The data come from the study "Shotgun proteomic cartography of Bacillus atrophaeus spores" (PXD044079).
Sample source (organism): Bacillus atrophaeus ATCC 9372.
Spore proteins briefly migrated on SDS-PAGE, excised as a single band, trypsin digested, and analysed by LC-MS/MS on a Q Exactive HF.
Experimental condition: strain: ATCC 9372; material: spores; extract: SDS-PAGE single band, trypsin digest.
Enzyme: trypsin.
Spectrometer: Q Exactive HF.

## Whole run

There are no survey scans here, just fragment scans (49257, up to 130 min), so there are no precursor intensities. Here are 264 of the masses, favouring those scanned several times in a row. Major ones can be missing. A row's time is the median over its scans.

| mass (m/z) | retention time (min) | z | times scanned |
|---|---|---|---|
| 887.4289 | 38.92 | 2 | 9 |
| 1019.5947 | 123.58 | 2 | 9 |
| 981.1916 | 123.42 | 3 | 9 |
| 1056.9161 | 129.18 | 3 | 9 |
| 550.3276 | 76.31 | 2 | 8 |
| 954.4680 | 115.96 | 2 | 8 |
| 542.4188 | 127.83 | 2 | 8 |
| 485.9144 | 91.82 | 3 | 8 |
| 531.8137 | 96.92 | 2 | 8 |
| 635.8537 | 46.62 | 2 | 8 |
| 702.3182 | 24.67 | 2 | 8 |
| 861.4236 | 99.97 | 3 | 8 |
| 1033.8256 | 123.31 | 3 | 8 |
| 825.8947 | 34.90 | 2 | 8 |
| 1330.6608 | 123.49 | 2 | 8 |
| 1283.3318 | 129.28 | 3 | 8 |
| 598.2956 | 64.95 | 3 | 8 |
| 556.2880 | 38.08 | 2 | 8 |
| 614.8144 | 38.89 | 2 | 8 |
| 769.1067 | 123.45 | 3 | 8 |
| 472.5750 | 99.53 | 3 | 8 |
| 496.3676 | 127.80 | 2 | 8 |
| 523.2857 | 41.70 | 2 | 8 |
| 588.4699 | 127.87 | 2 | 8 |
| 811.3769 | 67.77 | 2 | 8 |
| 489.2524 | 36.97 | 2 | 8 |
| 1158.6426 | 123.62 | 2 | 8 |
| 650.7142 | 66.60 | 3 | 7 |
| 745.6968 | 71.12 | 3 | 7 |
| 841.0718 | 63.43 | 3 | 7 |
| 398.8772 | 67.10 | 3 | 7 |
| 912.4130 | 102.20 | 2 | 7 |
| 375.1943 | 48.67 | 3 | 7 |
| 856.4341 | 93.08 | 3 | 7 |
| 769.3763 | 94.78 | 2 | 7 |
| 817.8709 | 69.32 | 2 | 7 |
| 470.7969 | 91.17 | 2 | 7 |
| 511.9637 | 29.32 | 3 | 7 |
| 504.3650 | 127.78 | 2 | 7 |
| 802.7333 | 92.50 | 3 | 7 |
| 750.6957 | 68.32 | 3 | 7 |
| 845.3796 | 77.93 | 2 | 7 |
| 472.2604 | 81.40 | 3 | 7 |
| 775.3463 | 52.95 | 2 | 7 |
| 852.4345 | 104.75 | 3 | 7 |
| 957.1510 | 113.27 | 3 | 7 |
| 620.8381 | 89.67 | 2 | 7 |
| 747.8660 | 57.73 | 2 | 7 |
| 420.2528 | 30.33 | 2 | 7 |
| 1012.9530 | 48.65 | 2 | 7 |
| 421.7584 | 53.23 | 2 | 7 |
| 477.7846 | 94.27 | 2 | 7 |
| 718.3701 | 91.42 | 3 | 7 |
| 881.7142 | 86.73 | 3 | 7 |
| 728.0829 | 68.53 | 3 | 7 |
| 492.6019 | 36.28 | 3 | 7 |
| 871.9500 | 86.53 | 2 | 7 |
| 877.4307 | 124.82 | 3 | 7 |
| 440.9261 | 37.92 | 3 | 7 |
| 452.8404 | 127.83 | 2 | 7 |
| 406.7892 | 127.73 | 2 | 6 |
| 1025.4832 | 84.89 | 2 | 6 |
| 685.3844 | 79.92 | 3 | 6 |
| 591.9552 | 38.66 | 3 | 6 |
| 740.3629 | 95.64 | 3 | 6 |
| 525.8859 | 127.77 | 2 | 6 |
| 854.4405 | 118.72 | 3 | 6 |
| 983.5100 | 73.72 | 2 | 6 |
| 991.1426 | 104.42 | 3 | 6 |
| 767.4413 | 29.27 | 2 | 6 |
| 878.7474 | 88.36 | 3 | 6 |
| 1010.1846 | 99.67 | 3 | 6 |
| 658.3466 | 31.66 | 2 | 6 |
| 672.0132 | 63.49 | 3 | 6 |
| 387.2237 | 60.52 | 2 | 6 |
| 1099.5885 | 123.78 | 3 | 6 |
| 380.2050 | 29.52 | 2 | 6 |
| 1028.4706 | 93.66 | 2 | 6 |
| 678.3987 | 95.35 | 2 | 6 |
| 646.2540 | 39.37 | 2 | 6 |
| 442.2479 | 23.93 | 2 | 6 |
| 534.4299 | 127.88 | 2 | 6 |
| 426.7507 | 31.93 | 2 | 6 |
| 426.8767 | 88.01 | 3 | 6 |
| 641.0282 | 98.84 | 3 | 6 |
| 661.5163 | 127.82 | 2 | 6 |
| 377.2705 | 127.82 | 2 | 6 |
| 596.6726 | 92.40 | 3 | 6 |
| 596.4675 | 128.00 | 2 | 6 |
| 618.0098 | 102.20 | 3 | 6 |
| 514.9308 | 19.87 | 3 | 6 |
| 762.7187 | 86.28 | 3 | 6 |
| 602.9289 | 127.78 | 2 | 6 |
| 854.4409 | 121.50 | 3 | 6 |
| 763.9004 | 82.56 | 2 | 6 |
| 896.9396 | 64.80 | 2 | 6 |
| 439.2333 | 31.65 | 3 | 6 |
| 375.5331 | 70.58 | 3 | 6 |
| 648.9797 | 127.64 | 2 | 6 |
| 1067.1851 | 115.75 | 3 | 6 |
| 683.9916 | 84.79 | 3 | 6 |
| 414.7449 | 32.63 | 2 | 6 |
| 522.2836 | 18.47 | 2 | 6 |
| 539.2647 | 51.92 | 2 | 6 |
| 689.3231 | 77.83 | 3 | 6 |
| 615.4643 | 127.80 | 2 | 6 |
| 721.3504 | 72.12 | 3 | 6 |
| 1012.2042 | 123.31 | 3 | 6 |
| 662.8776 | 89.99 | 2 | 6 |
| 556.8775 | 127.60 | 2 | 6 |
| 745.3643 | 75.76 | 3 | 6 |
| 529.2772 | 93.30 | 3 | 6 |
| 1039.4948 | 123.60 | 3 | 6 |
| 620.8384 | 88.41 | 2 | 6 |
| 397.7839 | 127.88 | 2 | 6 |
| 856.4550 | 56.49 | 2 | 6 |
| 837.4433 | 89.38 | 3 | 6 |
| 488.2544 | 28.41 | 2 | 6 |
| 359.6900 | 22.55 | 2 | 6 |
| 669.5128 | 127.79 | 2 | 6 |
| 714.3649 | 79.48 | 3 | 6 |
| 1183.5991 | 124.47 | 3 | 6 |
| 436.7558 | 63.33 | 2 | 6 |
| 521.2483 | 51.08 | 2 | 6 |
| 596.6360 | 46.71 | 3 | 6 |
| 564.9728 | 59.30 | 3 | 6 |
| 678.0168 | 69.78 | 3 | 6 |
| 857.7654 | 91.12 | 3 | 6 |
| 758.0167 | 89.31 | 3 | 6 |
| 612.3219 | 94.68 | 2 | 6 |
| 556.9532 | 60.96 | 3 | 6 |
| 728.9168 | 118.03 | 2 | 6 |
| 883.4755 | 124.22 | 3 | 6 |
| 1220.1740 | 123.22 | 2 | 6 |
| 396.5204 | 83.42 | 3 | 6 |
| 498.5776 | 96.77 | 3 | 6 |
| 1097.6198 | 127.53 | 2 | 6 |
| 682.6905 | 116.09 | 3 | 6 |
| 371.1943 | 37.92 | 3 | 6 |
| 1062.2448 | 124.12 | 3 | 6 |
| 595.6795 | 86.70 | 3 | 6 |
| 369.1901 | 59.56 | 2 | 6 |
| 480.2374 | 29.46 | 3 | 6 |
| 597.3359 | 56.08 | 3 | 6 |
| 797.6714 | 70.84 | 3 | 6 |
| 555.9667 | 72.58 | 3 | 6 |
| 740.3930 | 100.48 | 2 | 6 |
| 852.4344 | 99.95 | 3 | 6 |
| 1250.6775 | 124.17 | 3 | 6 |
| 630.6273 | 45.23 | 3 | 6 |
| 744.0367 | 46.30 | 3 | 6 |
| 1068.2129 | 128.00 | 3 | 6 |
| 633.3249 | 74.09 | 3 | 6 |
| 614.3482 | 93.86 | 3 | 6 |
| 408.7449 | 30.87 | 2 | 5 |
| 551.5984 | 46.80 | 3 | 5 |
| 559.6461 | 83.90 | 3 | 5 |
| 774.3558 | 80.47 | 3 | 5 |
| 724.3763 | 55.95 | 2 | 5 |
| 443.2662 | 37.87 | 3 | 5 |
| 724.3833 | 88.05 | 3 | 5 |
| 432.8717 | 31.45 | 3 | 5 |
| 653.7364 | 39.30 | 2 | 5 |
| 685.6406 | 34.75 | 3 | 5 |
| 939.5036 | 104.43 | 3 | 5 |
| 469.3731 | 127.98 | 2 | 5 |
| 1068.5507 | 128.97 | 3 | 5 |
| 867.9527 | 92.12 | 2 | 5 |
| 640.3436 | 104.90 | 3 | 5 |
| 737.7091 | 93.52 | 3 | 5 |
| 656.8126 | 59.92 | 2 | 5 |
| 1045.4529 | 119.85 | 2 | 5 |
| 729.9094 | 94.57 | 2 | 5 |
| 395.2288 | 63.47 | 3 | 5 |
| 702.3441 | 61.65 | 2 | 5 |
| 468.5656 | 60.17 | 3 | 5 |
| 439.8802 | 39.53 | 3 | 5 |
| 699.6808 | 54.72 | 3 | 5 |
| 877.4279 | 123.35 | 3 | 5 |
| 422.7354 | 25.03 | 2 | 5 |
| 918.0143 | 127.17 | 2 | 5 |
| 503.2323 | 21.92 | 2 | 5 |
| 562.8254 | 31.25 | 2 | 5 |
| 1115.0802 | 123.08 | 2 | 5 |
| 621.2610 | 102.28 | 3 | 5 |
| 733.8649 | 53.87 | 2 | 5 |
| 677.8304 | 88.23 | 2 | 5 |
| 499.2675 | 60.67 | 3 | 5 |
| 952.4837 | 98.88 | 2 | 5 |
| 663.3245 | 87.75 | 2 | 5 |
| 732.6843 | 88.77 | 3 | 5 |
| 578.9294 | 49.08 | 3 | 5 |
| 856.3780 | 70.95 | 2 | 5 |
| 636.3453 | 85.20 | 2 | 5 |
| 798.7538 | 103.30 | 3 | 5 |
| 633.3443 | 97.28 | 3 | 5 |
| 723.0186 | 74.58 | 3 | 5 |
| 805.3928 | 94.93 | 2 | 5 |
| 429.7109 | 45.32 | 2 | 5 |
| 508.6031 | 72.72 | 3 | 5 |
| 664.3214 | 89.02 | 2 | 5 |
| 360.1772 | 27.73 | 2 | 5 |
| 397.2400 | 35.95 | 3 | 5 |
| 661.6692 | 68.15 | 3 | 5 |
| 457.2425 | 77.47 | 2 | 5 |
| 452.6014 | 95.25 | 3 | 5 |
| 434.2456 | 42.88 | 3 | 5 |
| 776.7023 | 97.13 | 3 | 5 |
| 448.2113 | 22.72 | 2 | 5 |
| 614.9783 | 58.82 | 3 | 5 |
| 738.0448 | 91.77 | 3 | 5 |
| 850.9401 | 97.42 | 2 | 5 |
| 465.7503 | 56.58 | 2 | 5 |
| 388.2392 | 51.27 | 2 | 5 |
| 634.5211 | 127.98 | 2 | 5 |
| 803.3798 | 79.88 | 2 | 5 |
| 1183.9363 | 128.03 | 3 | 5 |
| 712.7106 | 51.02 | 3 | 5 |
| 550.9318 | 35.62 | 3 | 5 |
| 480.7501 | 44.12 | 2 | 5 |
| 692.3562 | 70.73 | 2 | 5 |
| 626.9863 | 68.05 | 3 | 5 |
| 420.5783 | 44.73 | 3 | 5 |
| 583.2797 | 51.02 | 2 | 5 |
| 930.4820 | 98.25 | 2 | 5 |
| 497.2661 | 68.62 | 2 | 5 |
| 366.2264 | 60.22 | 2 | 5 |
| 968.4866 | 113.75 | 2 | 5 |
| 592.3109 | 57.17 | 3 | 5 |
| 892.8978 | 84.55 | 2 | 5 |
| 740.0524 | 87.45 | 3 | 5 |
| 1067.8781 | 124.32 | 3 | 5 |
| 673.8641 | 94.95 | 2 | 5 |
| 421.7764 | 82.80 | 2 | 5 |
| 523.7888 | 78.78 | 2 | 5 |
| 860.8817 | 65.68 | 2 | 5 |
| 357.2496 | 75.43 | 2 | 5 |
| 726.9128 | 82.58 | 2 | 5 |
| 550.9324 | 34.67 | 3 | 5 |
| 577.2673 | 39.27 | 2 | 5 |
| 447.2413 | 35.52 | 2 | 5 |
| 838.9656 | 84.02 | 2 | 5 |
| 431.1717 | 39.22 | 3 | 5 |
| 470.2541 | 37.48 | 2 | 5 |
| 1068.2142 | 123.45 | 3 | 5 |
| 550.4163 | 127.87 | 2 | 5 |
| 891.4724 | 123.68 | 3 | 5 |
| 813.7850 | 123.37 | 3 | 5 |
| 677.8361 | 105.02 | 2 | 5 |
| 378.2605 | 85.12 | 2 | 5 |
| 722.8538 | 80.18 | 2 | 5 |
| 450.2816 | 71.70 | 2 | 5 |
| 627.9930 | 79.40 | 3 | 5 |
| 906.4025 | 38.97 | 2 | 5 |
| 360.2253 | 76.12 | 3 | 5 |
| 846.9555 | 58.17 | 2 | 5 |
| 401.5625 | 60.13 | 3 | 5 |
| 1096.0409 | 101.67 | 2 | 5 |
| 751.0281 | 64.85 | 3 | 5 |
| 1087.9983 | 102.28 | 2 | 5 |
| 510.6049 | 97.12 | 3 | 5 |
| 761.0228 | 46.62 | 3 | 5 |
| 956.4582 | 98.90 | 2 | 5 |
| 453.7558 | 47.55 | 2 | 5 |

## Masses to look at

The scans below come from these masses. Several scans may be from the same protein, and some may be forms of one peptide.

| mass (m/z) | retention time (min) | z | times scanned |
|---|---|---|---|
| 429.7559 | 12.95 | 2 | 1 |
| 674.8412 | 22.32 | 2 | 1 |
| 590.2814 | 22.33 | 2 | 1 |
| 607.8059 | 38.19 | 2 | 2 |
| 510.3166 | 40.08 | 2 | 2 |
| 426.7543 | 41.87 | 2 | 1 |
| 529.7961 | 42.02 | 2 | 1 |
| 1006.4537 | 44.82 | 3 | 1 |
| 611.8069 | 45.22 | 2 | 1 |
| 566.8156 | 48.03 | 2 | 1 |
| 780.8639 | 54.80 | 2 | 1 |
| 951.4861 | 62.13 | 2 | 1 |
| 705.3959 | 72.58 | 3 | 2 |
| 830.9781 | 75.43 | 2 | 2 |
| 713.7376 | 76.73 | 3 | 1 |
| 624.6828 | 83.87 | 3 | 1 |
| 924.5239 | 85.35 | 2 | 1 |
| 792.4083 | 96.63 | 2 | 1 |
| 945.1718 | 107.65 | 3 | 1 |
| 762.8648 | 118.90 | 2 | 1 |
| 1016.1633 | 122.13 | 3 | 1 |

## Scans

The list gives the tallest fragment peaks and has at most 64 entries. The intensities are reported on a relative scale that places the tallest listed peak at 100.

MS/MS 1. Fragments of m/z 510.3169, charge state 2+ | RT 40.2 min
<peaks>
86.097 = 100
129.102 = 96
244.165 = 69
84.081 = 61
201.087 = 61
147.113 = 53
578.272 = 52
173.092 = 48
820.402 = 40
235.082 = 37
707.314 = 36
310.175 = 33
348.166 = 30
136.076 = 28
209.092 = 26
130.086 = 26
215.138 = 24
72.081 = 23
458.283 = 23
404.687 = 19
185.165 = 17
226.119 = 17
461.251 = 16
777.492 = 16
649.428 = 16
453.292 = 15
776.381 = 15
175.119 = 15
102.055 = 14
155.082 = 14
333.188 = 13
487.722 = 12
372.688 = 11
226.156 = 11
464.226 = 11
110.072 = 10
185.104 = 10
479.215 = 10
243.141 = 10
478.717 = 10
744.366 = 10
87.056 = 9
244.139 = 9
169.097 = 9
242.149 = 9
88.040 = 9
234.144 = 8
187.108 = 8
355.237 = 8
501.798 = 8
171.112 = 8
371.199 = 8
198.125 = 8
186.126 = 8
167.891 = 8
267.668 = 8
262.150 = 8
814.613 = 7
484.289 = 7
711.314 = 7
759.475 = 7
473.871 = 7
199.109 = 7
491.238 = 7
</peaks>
Peak identities: 147.113 y1 | 310.175 y2 | 649.428 y5 | 777.492 y6 | 453.292 y7 2+ | 243.141 b2 | 371.199 b3 | 484.289 b4 | 129.102 y1-H2O | 130.086 y1-NH3 | 226.119 b2-NH3 | 87.056 a1 | 501.798 prec-NH3 2+ | 84.081 imm(K-NH3) | 86.097 imm(L/I) | 136.076 imm(Y)
ID: NKQLLIYK, 99%

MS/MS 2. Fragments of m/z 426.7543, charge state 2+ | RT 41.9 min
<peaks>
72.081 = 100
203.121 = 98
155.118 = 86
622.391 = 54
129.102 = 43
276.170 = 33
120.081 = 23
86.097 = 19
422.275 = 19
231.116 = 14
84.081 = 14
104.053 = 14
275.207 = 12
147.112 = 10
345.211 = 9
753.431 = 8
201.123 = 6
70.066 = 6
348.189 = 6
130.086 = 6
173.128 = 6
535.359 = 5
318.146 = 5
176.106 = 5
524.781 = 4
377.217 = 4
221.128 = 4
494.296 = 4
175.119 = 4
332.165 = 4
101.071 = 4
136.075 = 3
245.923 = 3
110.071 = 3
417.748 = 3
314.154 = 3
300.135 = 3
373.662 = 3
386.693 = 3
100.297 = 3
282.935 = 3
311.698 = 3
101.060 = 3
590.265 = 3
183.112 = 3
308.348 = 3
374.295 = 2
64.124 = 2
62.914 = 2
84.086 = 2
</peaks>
Peak identities: 147.112 y1 | 275.207 y2 | 422.275 y3 | 535.359 y4 | 622.391 y5 | 311.698 y5 2+ | 753.431 y6 | 377.217 y6 2+ | 231.116 b2 | 318.146 b3 | 129.102 y1-H2O | 130.086 y1-NH3 | 300.135 b3-H2O | 203.121 a2 | 417.748 prec-H2O 2+ | 173.128 internal SI-CO | 183.112 internal SI-H2O | 201.123 internal SI | 276.170 internal FK | 314.154 internal MSI-H2O | 332.165 internal MSI | 348.189 internal SIF | 72.081 imm(V) | 84.081 imm(K-NH3) | 86.097 imm(L/I) | 104.053 imm(M) | 120.081 imm(F)
ID: VMSIFKK, 99%

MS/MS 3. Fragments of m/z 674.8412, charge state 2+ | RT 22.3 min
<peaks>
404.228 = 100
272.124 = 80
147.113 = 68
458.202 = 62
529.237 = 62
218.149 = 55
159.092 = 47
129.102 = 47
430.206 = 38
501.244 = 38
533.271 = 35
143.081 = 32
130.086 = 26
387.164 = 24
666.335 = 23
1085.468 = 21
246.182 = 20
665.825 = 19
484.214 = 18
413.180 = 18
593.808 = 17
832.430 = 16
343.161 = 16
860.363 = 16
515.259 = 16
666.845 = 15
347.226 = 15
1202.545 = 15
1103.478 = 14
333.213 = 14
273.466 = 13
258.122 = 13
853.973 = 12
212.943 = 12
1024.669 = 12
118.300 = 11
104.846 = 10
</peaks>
Peak identities: 147.113 y1 | 246.182 y2 | 333.213 y3 | 430.206 b4 | 860.363 b8 | 1103.478 b11 | 1202.545 b12 | 129.102 y1-H2O | 130.086 y1-NH3 | 413.180 b4-NH3 | 1085.468 b11-H2O | 665.825 prec-H2O 2+ | 666.335 prec-NH3 2+
ID: ASDRTAEEGVSVK, 90%

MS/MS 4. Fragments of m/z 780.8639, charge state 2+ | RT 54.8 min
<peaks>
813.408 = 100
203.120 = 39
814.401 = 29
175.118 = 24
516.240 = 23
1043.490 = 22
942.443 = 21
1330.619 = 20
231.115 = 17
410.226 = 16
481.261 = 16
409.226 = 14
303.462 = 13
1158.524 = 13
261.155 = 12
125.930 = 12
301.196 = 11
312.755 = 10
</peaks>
Peak identities: 175.118 y1 | 516.240 y4 | 813.408 y7 | 942.443 y8 | 1043.490 y9 | 1158.524 y10 | 1330.619 y12 | 231.115 b2 | 203.120 a2
ID: MVTADTEPVTPEDR, 99%

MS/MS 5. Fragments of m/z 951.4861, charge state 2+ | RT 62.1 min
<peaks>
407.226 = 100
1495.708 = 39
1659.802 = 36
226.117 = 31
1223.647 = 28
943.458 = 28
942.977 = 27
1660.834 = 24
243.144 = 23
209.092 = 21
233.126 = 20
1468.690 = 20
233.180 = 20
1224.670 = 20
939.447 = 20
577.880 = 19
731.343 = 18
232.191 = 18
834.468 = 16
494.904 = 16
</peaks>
Peak identities: 407.226 y3 | 834.468 y7 | 1223.647 y10 | 1659.802 y14 | 243.144 b2 | 939.447 b8 | 1495.708 b13 | 226.117 b2-NH3 | 942.977 prec-NH3 2+
ID: NKGESYFIEKEGLPYK, 90%

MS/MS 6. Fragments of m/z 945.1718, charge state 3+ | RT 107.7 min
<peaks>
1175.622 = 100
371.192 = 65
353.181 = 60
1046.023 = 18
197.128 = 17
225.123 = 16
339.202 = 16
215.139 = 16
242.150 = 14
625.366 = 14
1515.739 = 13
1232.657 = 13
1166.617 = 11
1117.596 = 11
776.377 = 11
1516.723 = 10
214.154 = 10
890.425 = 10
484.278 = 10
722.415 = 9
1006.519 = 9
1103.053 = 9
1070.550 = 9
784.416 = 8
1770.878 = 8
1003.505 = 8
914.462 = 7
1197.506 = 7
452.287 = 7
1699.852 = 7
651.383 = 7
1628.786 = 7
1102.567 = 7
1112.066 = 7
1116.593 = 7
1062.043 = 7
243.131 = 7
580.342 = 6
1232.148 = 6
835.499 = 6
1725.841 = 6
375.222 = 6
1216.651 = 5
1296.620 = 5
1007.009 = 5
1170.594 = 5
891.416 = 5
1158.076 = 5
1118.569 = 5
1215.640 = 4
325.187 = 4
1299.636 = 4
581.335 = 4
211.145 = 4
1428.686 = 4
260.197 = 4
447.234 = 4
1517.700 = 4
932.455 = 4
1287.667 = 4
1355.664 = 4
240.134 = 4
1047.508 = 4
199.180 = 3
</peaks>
Peak identities: 260.197 y2 | 375.222 y3 | 625.366 y5 | 914.462 y8 | 1170.594 y10 | 1299.636 y11 | 1428.686 y12 | 1515.739 y13 | 1628.786 y14 | 1699.852 y15 | 1770.878 y16 | 1006.519 y18 2+ | 1070.550 y19 2+ | 1175.622 y21 2+ | 1232.148 y22 2+ | 243.131 b2 | 371.192 b3 | 484.278 b4 | 581.335 b5 | 1287.667 b23 2+ | 1062.043 y19-NH3 2+ | 1118.569 y20-NH3 2+ | 1166.617 y21-H2O 2+ | 225.123 b2-H2O | 353.181 b3-H2O | 215.139 a2 | 211.145 internal IP | 214.154 internal IQ-CO | 242.150 internal IQ | 339.202 internal QIP | 452.287 internal IQIP | 580.342 internal PIQLQ | 651.383 internal PIQLQA | 1232.657 y22 2+ iso1
ID: EIQIPIQLQAAISEEKQSSDHIDLK, 99%
Further peaks fit a co-eluting peptide: GLSANTEVIINPTMNWK/2 at m/z 944.48, with 447.234 y3 | 776.377 y6 | 890.425 y7 | 1003.505 y8 | 1116.593 y9

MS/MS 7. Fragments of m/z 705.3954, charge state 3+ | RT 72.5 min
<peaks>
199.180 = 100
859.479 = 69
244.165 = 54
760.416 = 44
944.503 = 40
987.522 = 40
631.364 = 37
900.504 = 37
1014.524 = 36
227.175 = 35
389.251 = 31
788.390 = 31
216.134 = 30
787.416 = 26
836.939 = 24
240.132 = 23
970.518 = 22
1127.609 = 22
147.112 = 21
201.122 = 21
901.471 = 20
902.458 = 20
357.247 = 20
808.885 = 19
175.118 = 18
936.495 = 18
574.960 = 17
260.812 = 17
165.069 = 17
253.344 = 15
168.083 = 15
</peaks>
Peak identities: 147.112 y1 | 389.251 y3 | 760.416 y6 | 859.479 y7 | 836.939 y14 2+ | 944.503 y16 2+ | 227.175 b2 | 787.416 b7 | 900.504 b8 | 970.518 y8-NH3 | 199.180 a2 | 201.122 internal IS | 216.134 internal SK
ID: LISKDTELNLQVEIEKNK, 99%

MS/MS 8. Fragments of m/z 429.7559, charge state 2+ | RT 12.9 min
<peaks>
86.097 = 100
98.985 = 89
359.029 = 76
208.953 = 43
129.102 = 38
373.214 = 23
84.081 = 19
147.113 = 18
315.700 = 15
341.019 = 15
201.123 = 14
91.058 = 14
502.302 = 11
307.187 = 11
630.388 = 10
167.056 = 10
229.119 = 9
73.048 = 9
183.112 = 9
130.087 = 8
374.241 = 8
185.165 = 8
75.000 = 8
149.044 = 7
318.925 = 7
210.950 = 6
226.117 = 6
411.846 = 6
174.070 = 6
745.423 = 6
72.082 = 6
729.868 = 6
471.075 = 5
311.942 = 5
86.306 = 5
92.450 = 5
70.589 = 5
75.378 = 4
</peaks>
Peak identities: 147.113 y1 | 374.241 y3 | 502.302 y4 | 630.388 y5 | 315.700 y5 2+ | 745.423 y6 | 373.214 y6 2+ | 229.119 b2 | 129.102 y1-H2O | 130.087 y1-NH3 | 307.187 y5-NH3 2+ | 201.123 a2 | 84.081 imm(K-NH3) | 86.097 imm(L/I)
ID: LDKQNLK, 99%

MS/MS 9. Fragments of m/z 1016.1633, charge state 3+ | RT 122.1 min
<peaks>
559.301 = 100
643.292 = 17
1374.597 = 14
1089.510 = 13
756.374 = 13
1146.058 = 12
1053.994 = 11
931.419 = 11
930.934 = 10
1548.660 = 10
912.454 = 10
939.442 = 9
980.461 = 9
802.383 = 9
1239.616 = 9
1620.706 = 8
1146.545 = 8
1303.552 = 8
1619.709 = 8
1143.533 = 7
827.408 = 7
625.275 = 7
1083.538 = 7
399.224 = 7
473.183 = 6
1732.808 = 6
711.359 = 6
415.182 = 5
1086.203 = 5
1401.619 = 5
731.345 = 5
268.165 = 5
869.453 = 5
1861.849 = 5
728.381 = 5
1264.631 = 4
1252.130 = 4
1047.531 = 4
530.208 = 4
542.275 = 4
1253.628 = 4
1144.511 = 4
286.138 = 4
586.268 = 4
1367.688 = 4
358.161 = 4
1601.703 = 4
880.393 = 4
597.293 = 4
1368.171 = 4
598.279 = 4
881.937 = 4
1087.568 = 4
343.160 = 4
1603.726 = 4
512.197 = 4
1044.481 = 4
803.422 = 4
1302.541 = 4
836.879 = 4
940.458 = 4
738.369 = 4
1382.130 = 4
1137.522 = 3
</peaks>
Peak identities: 559.301 y5 | 731.345 y7 | 802.383 y8 | 939.442 y9 | 1143.533 y11 | 1303.552 y12 | 1374.597 y13 | 1601.703 y15 | 836.879 y16 2+ | 880.393 y17 2+ | 930.934 y18 2+ | 980.461 y19 2+ | 1053.994 y20 2+ | 1089.510 y21 2+ | 1146.058 y22 2+ | 1382.130 y26 2+ | 399.224 b4 | 643.292 b6 | 756.374 b7 | 869.453 b8 | 1087.568 b10 | 542.275 y5-NH3 | 1137.522 y22-NH3 2+ | 625.275 b6-H2O | 738.369 b7-H2O | 728.381 a7 | 286.138 internal GLD | 358.161 internal LDE | 415.182 internal GLDE | 473.183 internal LDED
ID: IGLDEDILAFVTSANIAC[+57.0215]GFHAGDPGVMR, 99%

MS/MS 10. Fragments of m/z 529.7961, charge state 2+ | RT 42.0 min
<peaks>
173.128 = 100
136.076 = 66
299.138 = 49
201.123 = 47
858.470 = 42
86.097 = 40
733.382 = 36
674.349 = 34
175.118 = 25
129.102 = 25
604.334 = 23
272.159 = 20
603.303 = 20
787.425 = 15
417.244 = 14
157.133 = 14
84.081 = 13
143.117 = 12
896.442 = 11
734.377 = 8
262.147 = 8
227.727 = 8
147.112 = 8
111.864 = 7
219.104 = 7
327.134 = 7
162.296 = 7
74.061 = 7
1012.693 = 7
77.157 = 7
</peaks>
Peak identities: 147.112 y1 | 417.244 y4 | 603.303 y6 | 674.349 y7 | 787.425 y8 | 858.470 y9 | 201.123 b2 | 272.159 b3 | 129.102 y1-H2O | 74.061 a1 | 173.128 a2 | 84.081 imm(K-NH3) | 86.097 imm(L/I)
ID: TVALAADNGVK, 99%

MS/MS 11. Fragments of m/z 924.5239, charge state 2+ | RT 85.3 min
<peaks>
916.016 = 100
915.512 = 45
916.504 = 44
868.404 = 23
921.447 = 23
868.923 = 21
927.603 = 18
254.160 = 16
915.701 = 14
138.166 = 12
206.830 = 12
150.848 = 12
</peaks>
Peak identities: 927.603 y8 | 254.160 b2 | 921.447 b7 | 915.512 prec-H2O 2+ | 916.016 prec-NH3 2+
ID: RPYLFEDTIIKPISR, 60%

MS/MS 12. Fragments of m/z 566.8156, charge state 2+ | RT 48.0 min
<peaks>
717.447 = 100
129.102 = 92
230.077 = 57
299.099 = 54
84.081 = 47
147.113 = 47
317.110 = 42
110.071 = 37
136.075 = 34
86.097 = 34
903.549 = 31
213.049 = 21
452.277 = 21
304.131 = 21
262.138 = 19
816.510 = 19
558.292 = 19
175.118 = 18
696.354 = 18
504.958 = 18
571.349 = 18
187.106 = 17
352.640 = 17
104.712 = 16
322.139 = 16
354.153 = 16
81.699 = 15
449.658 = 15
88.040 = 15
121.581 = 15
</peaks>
Peak identities: 147.113 y1 | 262.138 y2 | 717.447 y6 | 816.510 y7 | 903.549 y8 | 452.277 y8 2+ | 230.077 b2 | 317.110 b3 | 129.102 y1-H2O | 213.049 b2-NH3 | 299.099 b3-H2O | 88.040 a1 | 558.292 prec-NH3 2+ | 187.106 internal SV | 84.081 imm(K-NH3) | 86.097 imm(L/I)
ID: DNSVTIKLDK, 99%

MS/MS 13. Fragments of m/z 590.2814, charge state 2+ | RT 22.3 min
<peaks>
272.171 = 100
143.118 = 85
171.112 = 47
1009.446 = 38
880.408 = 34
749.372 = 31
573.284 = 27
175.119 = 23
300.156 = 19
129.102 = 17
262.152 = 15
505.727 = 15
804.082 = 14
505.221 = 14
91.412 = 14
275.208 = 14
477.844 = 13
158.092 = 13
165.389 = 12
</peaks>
Peak identities: 275.208 y2 | 749.372 y6 | 880.408 y7 | 1009.446 y8 | 505.221 y8 2+ | 171.112 b2 | 300.156 b3 | 129.102 y1-H2O | 143.118 a2 | 505.727 y8 2+ iso1
ID: GIEMSEEEKK, 90%

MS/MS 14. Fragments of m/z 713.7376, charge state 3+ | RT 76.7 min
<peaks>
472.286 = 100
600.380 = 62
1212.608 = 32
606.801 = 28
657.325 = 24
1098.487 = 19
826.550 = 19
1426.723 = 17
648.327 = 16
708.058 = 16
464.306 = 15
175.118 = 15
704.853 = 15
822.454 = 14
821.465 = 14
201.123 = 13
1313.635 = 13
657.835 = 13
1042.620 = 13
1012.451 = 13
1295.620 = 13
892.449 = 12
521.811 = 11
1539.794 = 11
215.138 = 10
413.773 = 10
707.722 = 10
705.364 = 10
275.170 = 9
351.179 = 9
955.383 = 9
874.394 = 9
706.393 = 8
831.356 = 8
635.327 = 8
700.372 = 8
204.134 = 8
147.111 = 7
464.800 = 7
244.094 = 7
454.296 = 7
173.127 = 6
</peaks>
Peak identities: 175.118 y1 | 472.286 y4 | 600.380 y5 | 826.550 y7 | 413.773 y7 2+ | 464.306 y8 2+ | 1042.620 y9 | 521.811 y9 2+ | 821.465 b6 | 1212.608 b9 | 606.801 b9 2+ | 1313.635 b10 | 657.325 b10 2+ | 1426.723 b11 | 1539.794 b12 | 1295.620 b10-H2O | 648.327 b10-H2O 2+ | 704.853 b11-H2O 2+ | 705.364 b11-NH3 2+ | 707.722 prec-H2O 3+ | 708.058 prec-NH3 3+ | 173.127 internal IS-CO | 201.123 internal IS | 215.138 internal TI
ID: YKRPYLFEDTIIKPISR, 99%

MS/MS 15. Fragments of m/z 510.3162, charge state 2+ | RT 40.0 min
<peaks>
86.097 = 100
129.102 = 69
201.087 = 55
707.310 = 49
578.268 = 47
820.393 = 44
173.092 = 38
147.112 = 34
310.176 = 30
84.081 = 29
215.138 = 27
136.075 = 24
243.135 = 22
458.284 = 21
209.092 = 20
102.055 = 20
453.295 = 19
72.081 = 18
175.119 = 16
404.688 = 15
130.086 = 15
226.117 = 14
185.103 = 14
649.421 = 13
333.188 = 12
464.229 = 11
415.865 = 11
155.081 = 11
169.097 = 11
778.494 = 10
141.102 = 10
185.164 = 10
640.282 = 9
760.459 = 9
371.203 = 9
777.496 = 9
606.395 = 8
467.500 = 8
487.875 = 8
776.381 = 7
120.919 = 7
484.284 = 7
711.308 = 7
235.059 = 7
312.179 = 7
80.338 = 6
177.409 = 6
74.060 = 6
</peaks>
Same precursor as scan 1 and at about the same time. Shared peaks include scan 1's b3, b4, y1, y2, y5, y6 and y7 2+.
Peak identities: 147.112 y1 | 310.176 y2 | 649.421 y5 | 777.496 y6 | 453.295 y7 2+ | 371.203 b3 | 484.284 b4 | 129.102 y1-H2O | 130.086 y1-NH3 | 760.459 y6-NH3 | 226.117 b2-NH3 | 84.081 imm(K-NH3) | 86.097 imm(L/I) | 136.075 imm(Y)
ID: NKQLLIYK, 99%

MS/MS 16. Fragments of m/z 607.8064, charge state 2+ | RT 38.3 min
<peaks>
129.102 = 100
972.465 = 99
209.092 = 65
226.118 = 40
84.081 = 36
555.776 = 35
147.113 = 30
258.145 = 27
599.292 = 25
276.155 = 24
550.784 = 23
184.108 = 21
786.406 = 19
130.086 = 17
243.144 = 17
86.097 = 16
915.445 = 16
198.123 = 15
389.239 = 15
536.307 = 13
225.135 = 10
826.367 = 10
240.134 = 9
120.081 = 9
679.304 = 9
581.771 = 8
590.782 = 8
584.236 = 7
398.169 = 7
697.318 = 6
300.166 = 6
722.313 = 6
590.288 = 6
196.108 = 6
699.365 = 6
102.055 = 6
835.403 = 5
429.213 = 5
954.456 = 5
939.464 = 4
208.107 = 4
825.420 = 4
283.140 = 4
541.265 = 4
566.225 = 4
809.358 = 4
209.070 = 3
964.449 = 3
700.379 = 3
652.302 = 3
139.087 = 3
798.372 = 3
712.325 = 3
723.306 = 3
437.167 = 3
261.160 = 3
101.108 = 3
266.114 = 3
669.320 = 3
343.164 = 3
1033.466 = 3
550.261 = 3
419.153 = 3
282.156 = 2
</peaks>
Compared with scan 5, this peptide measures about 687.36 Da lighter. The peaks in common include that scan's b2 and b8. Moved by the same mass: that scan's y7 to 147.113 (y1 here), y14 to 972.465 (y8 here).
Peak identities: 147.113 y1 | 276.155 y2 | 389.239 y3 | 536.307 y4 | 699.365 y5 | 786.406 y6 | 915.445 y7 | 972.465 y8 | 550.784 y9 2+ | 243.144 b2 | 300.166 b3 | 429.213 b4 | 679.304 b6 | 826.367 b7 | 939.464 b8 | 129.102 y1-H2O | 130.086 y1-NH3 | 258.145 y2-H2O | 954.456 y8-H2O | 225.135 b2-H2O | 226.118 b2-NH3 | 282.156 b3-H2O | 283.140 b3-NH3 | 798.372 a7 | 599.292 prec-NH3 2+ | 261.160 internal FI | 398.169 internal SYF | 437.167 internal GESY | 84.081 imm(K-NH3) | 86.097 imm(L/I) | 101.108 imm(K) | 102.055 imm(E) | 120.081 imm(F)
ID: NKGESYFIEK, 99%

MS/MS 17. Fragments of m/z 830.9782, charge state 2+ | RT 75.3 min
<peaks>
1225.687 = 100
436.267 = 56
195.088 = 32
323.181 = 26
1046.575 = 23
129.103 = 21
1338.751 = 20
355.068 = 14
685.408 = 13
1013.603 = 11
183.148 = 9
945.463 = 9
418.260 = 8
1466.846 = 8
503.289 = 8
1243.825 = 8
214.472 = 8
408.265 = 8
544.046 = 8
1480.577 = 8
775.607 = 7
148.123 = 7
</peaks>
Peak identities: 503.289 y4 | 1013.603 y9 | 1225.687 y11 | 1338.751 y12 | 1466.846 y13 | 195.088 b2 | 323.181 b3 | 436.267 b4 | 418.260 b4-H2O
ID: GHKIPDIQGLVLQSR, 90%

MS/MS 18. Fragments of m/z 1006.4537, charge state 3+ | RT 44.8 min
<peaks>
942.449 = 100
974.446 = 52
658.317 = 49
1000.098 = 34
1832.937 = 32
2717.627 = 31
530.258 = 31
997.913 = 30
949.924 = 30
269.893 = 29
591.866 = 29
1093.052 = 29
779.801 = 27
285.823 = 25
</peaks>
Peak identities: no assignments
ID: unidentified

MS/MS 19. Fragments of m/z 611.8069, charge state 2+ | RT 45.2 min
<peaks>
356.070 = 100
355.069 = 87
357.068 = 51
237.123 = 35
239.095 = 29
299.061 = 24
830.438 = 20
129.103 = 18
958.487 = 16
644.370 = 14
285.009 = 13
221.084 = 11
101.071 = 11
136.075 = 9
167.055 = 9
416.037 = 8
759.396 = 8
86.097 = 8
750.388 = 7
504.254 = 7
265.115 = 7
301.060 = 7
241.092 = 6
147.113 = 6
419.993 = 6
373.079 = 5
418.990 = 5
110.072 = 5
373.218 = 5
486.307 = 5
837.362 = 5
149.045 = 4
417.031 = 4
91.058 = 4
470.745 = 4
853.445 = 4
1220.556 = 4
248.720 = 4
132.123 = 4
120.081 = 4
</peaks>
Peak identities: 373.218 y3 | 486.307 y4 | 644.370 y6 | 759.396 y7 | 830.438 y8 | 958.487 y9 | 265.115 b2 | 470.745 y9-H2O 2+ | 237.123 a2 | 86.097 imm(L/I) | 101.071 imm(Q) | 136.075 imm(Y)
ID: TYQADGTLTPR, 99%

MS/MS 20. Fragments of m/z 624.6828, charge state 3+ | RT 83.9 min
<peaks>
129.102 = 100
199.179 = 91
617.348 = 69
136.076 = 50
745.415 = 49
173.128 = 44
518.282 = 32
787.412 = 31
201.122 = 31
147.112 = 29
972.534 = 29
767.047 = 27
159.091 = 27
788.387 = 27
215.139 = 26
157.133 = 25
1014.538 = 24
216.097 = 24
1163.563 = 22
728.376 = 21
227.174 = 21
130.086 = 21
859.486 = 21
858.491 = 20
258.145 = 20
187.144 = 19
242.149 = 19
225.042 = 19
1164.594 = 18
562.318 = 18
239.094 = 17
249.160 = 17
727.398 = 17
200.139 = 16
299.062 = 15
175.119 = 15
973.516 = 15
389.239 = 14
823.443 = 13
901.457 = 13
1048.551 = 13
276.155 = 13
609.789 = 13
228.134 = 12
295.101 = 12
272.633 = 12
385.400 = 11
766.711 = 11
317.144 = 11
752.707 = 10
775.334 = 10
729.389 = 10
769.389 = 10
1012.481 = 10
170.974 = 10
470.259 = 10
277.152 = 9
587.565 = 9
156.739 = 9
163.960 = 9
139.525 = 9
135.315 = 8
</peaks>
Relative to scan 7, this peptide measures about 242.14 Da lighter. Recurring here: scan 7's b2, b7 and y1. Shifted by that mass, divided by the ion's charge: that scan's y6 to 518.282 (y4 here), y7 to 617.348 (y5 here), y16 2+ to 823.443 (y14 2+ here).
Peak identities: 147.112 y1 | 276.155 y2 | 389.239 y3 | 518.282 y4 | 617.348 y5 | 745.415 y6 | 858.491 y7 | 972.534 y8 | 823.443 y14 2+ | 227.174 b2 | 787.412 b7 | 1014.538 b9 | 129.102 y1-H2O | 130.086 y1-NH3 | 258.145 y2-H2O | 727.398 y6-H2O | 728.376 y6-NH3 | 199.179 a2 | 470.259 internal ELNL
ID: LISKDTELNLQVEIEK, 99%

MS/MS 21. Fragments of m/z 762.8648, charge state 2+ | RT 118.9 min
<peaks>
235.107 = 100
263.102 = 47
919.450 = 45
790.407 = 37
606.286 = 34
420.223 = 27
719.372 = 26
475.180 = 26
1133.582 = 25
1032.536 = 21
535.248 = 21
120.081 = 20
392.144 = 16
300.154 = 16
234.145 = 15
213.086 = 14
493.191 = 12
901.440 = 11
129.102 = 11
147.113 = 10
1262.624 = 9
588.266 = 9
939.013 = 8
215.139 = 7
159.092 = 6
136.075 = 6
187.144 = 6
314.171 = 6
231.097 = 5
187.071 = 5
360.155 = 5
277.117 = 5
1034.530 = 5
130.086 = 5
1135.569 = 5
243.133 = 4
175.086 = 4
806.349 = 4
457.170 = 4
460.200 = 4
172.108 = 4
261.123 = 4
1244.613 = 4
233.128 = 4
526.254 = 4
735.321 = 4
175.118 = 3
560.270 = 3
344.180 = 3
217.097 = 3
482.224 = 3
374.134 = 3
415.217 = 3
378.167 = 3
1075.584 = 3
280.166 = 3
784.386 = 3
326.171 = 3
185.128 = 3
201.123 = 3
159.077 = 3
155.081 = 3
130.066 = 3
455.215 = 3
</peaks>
Peak identities: 147.113 y1 | 234.145 y2 | 420.223 y3 | 535.248 y4 | 719.372 y6 | 790.407 y7 | 1032.536 y9 | 1133.582 y10 | 1262.624 y11 | 263.102 b2 | 392.144 b3 | 493.191 b4 | 735.321 b6 | 806.349 b7 | 919.450 b8 | 129.102 y1-H2O | 130.086 y1-NH3 | 1244.613 y11-H2O | 374.134 b3-H2O | 475.180 b4-H2O | 588.266 b5-H2O | 901.440 b8-H2O | 235.107 a2 | 159.077 internal AD-CO | 185.128 internal AL | 187.071 internal AD | 187.144 internal TL-CO | 213.086 internal ET-H2O | 215.139 internal TL | 231.097 internal ET | 243.133 internal LE | 277.117 internal FE | 300.154 internal LAD | 314.171 internal LEA | 326.171 internal ETL-H2O | 344.180 internal ETL | 360.155 internal FET-H2O | 378.167 internal FET | 415.217 internal TLEA | 120.081 imm(F) | 159.092 imm(W)
ID: DFETLEALADWSK, 99%

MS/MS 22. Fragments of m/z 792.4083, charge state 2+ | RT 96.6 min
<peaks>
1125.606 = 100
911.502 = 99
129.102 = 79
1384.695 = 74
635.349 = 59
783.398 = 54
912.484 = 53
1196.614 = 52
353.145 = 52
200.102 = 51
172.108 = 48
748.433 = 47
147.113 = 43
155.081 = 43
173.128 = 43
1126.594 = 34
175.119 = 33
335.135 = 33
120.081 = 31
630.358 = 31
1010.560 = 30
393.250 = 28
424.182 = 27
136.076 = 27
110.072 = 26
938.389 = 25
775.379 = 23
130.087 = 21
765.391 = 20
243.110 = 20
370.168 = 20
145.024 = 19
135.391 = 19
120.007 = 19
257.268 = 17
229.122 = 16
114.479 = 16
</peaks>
Peak identities: 147.113 y1 | 393.250 y3 | 635.349 y5 | 748.433 y6 | 911.502 y7 | 1010.560 y8 | 1125.606 y9 | 1196.614 y10 | 1384.695 y12 | 200.102 b2 | 129.102 y1-H2O | 130.087 y1-NH3 | 370.168 b4-H2O | 172.108 a2 | 783.398 prec-H2O 2+ | 243.110 internal NQ | 120.081 imm(F) | 136.076 imm(Y)
ID: QASTADVYLNQFVK, 99%

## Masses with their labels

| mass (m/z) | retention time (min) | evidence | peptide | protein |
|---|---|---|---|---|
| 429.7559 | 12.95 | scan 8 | LDKQNLK | Glycosyltransferase (A0ABM5M178) |
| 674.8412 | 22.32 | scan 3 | ASDRTAEEGVSVK | azoR |
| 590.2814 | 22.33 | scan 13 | GIEMSEEEKK | azoR |
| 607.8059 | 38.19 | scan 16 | NKGESYFIEK | Glycosyltransferase (A0ABM5M178) |
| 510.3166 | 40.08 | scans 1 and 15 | NKQLLIYK | Glycosyltransferase (A0ABM5M178) |
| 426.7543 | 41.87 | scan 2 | VMSIFKK | Glycosyltransferase (A0ABM5M178) |
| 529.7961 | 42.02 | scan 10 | TVALAADNGVK | pxpA |
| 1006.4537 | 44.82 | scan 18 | not assigned | - |
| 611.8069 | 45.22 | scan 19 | TYQADGTLTPR | pxpA |
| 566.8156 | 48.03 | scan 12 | DNSVTIKLDK | Glycosyltransferase (A0ABM5M178) |
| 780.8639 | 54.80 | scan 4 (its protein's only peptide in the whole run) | MVTADTEPVTPEDR | Phosphinothricin acetyltransferase (A0ABM5M266) (rests on one peptide) |
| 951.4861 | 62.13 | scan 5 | NKGESYFIEKEGLPYK | Glycosyltransferase (A0ABM5M178) |
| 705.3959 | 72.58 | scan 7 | LISKDTELNLQVEIEKNK | Glycosyltransferase (A0ABM5M178) |
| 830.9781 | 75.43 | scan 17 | GHKIPDIQGLVLQSR | Glycosyltransferase (A0ABM5M178) |
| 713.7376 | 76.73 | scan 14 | YKRPYLFEDTIIKPISR | Glycosyltransferase (A0ABM5M178) |
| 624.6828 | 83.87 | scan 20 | LISKDTELNLQVEIEK | Glycosyltransferase (A0ABM5M178) |
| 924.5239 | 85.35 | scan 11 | RPYLFEDTIIKPISR (uncertain) | Glycosyltransferase (A0ABM5M178), if the peptide is right |
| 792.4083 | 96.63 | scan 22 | QASTADVYLNQFVK | azoR |
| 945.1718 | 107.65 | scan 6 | EIQIPIQLQAAISEEKQSSDHIDLK | Glycosyltransferase (A0ABM5M178) |
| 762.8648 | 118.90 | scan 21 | DFETLEALADWSK | Glycosyltransferase (A0ABM5M178) |
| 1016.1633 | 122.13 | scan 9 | IGLDEDILAFVTSANIAC[+57.0215]GFHAGDPGVMR | pxpA |

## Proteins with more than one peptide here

- Scans 1, 2, 5, 6, 7, 8, 12, 14, 15, 16, 17, 20 and 21: 12 peptides of Glycosyltransferase (BATR1942_14760, A0ABM5M178). These scans cover residues 317-340, 350-378, 387-411, 416-430, 448-461 and 481-504 of its 520 residues. Scan 11 may belong here too.
- Scans 3, 13 and 22: 3 peptides of FMN dependent NADH:quinone oxidoreductase (azoR, A0ABM5LY00). These scans cover residues 9-21 and 66-89 of its 208 residues.
- Scans 9, 10 and 19: 3 peptides of 5-oxoprolinase subunit A (pxpA, A0ABM5M4J7). These scans cover residues 19-47, 49-59 and 170-180 of its 255 residues.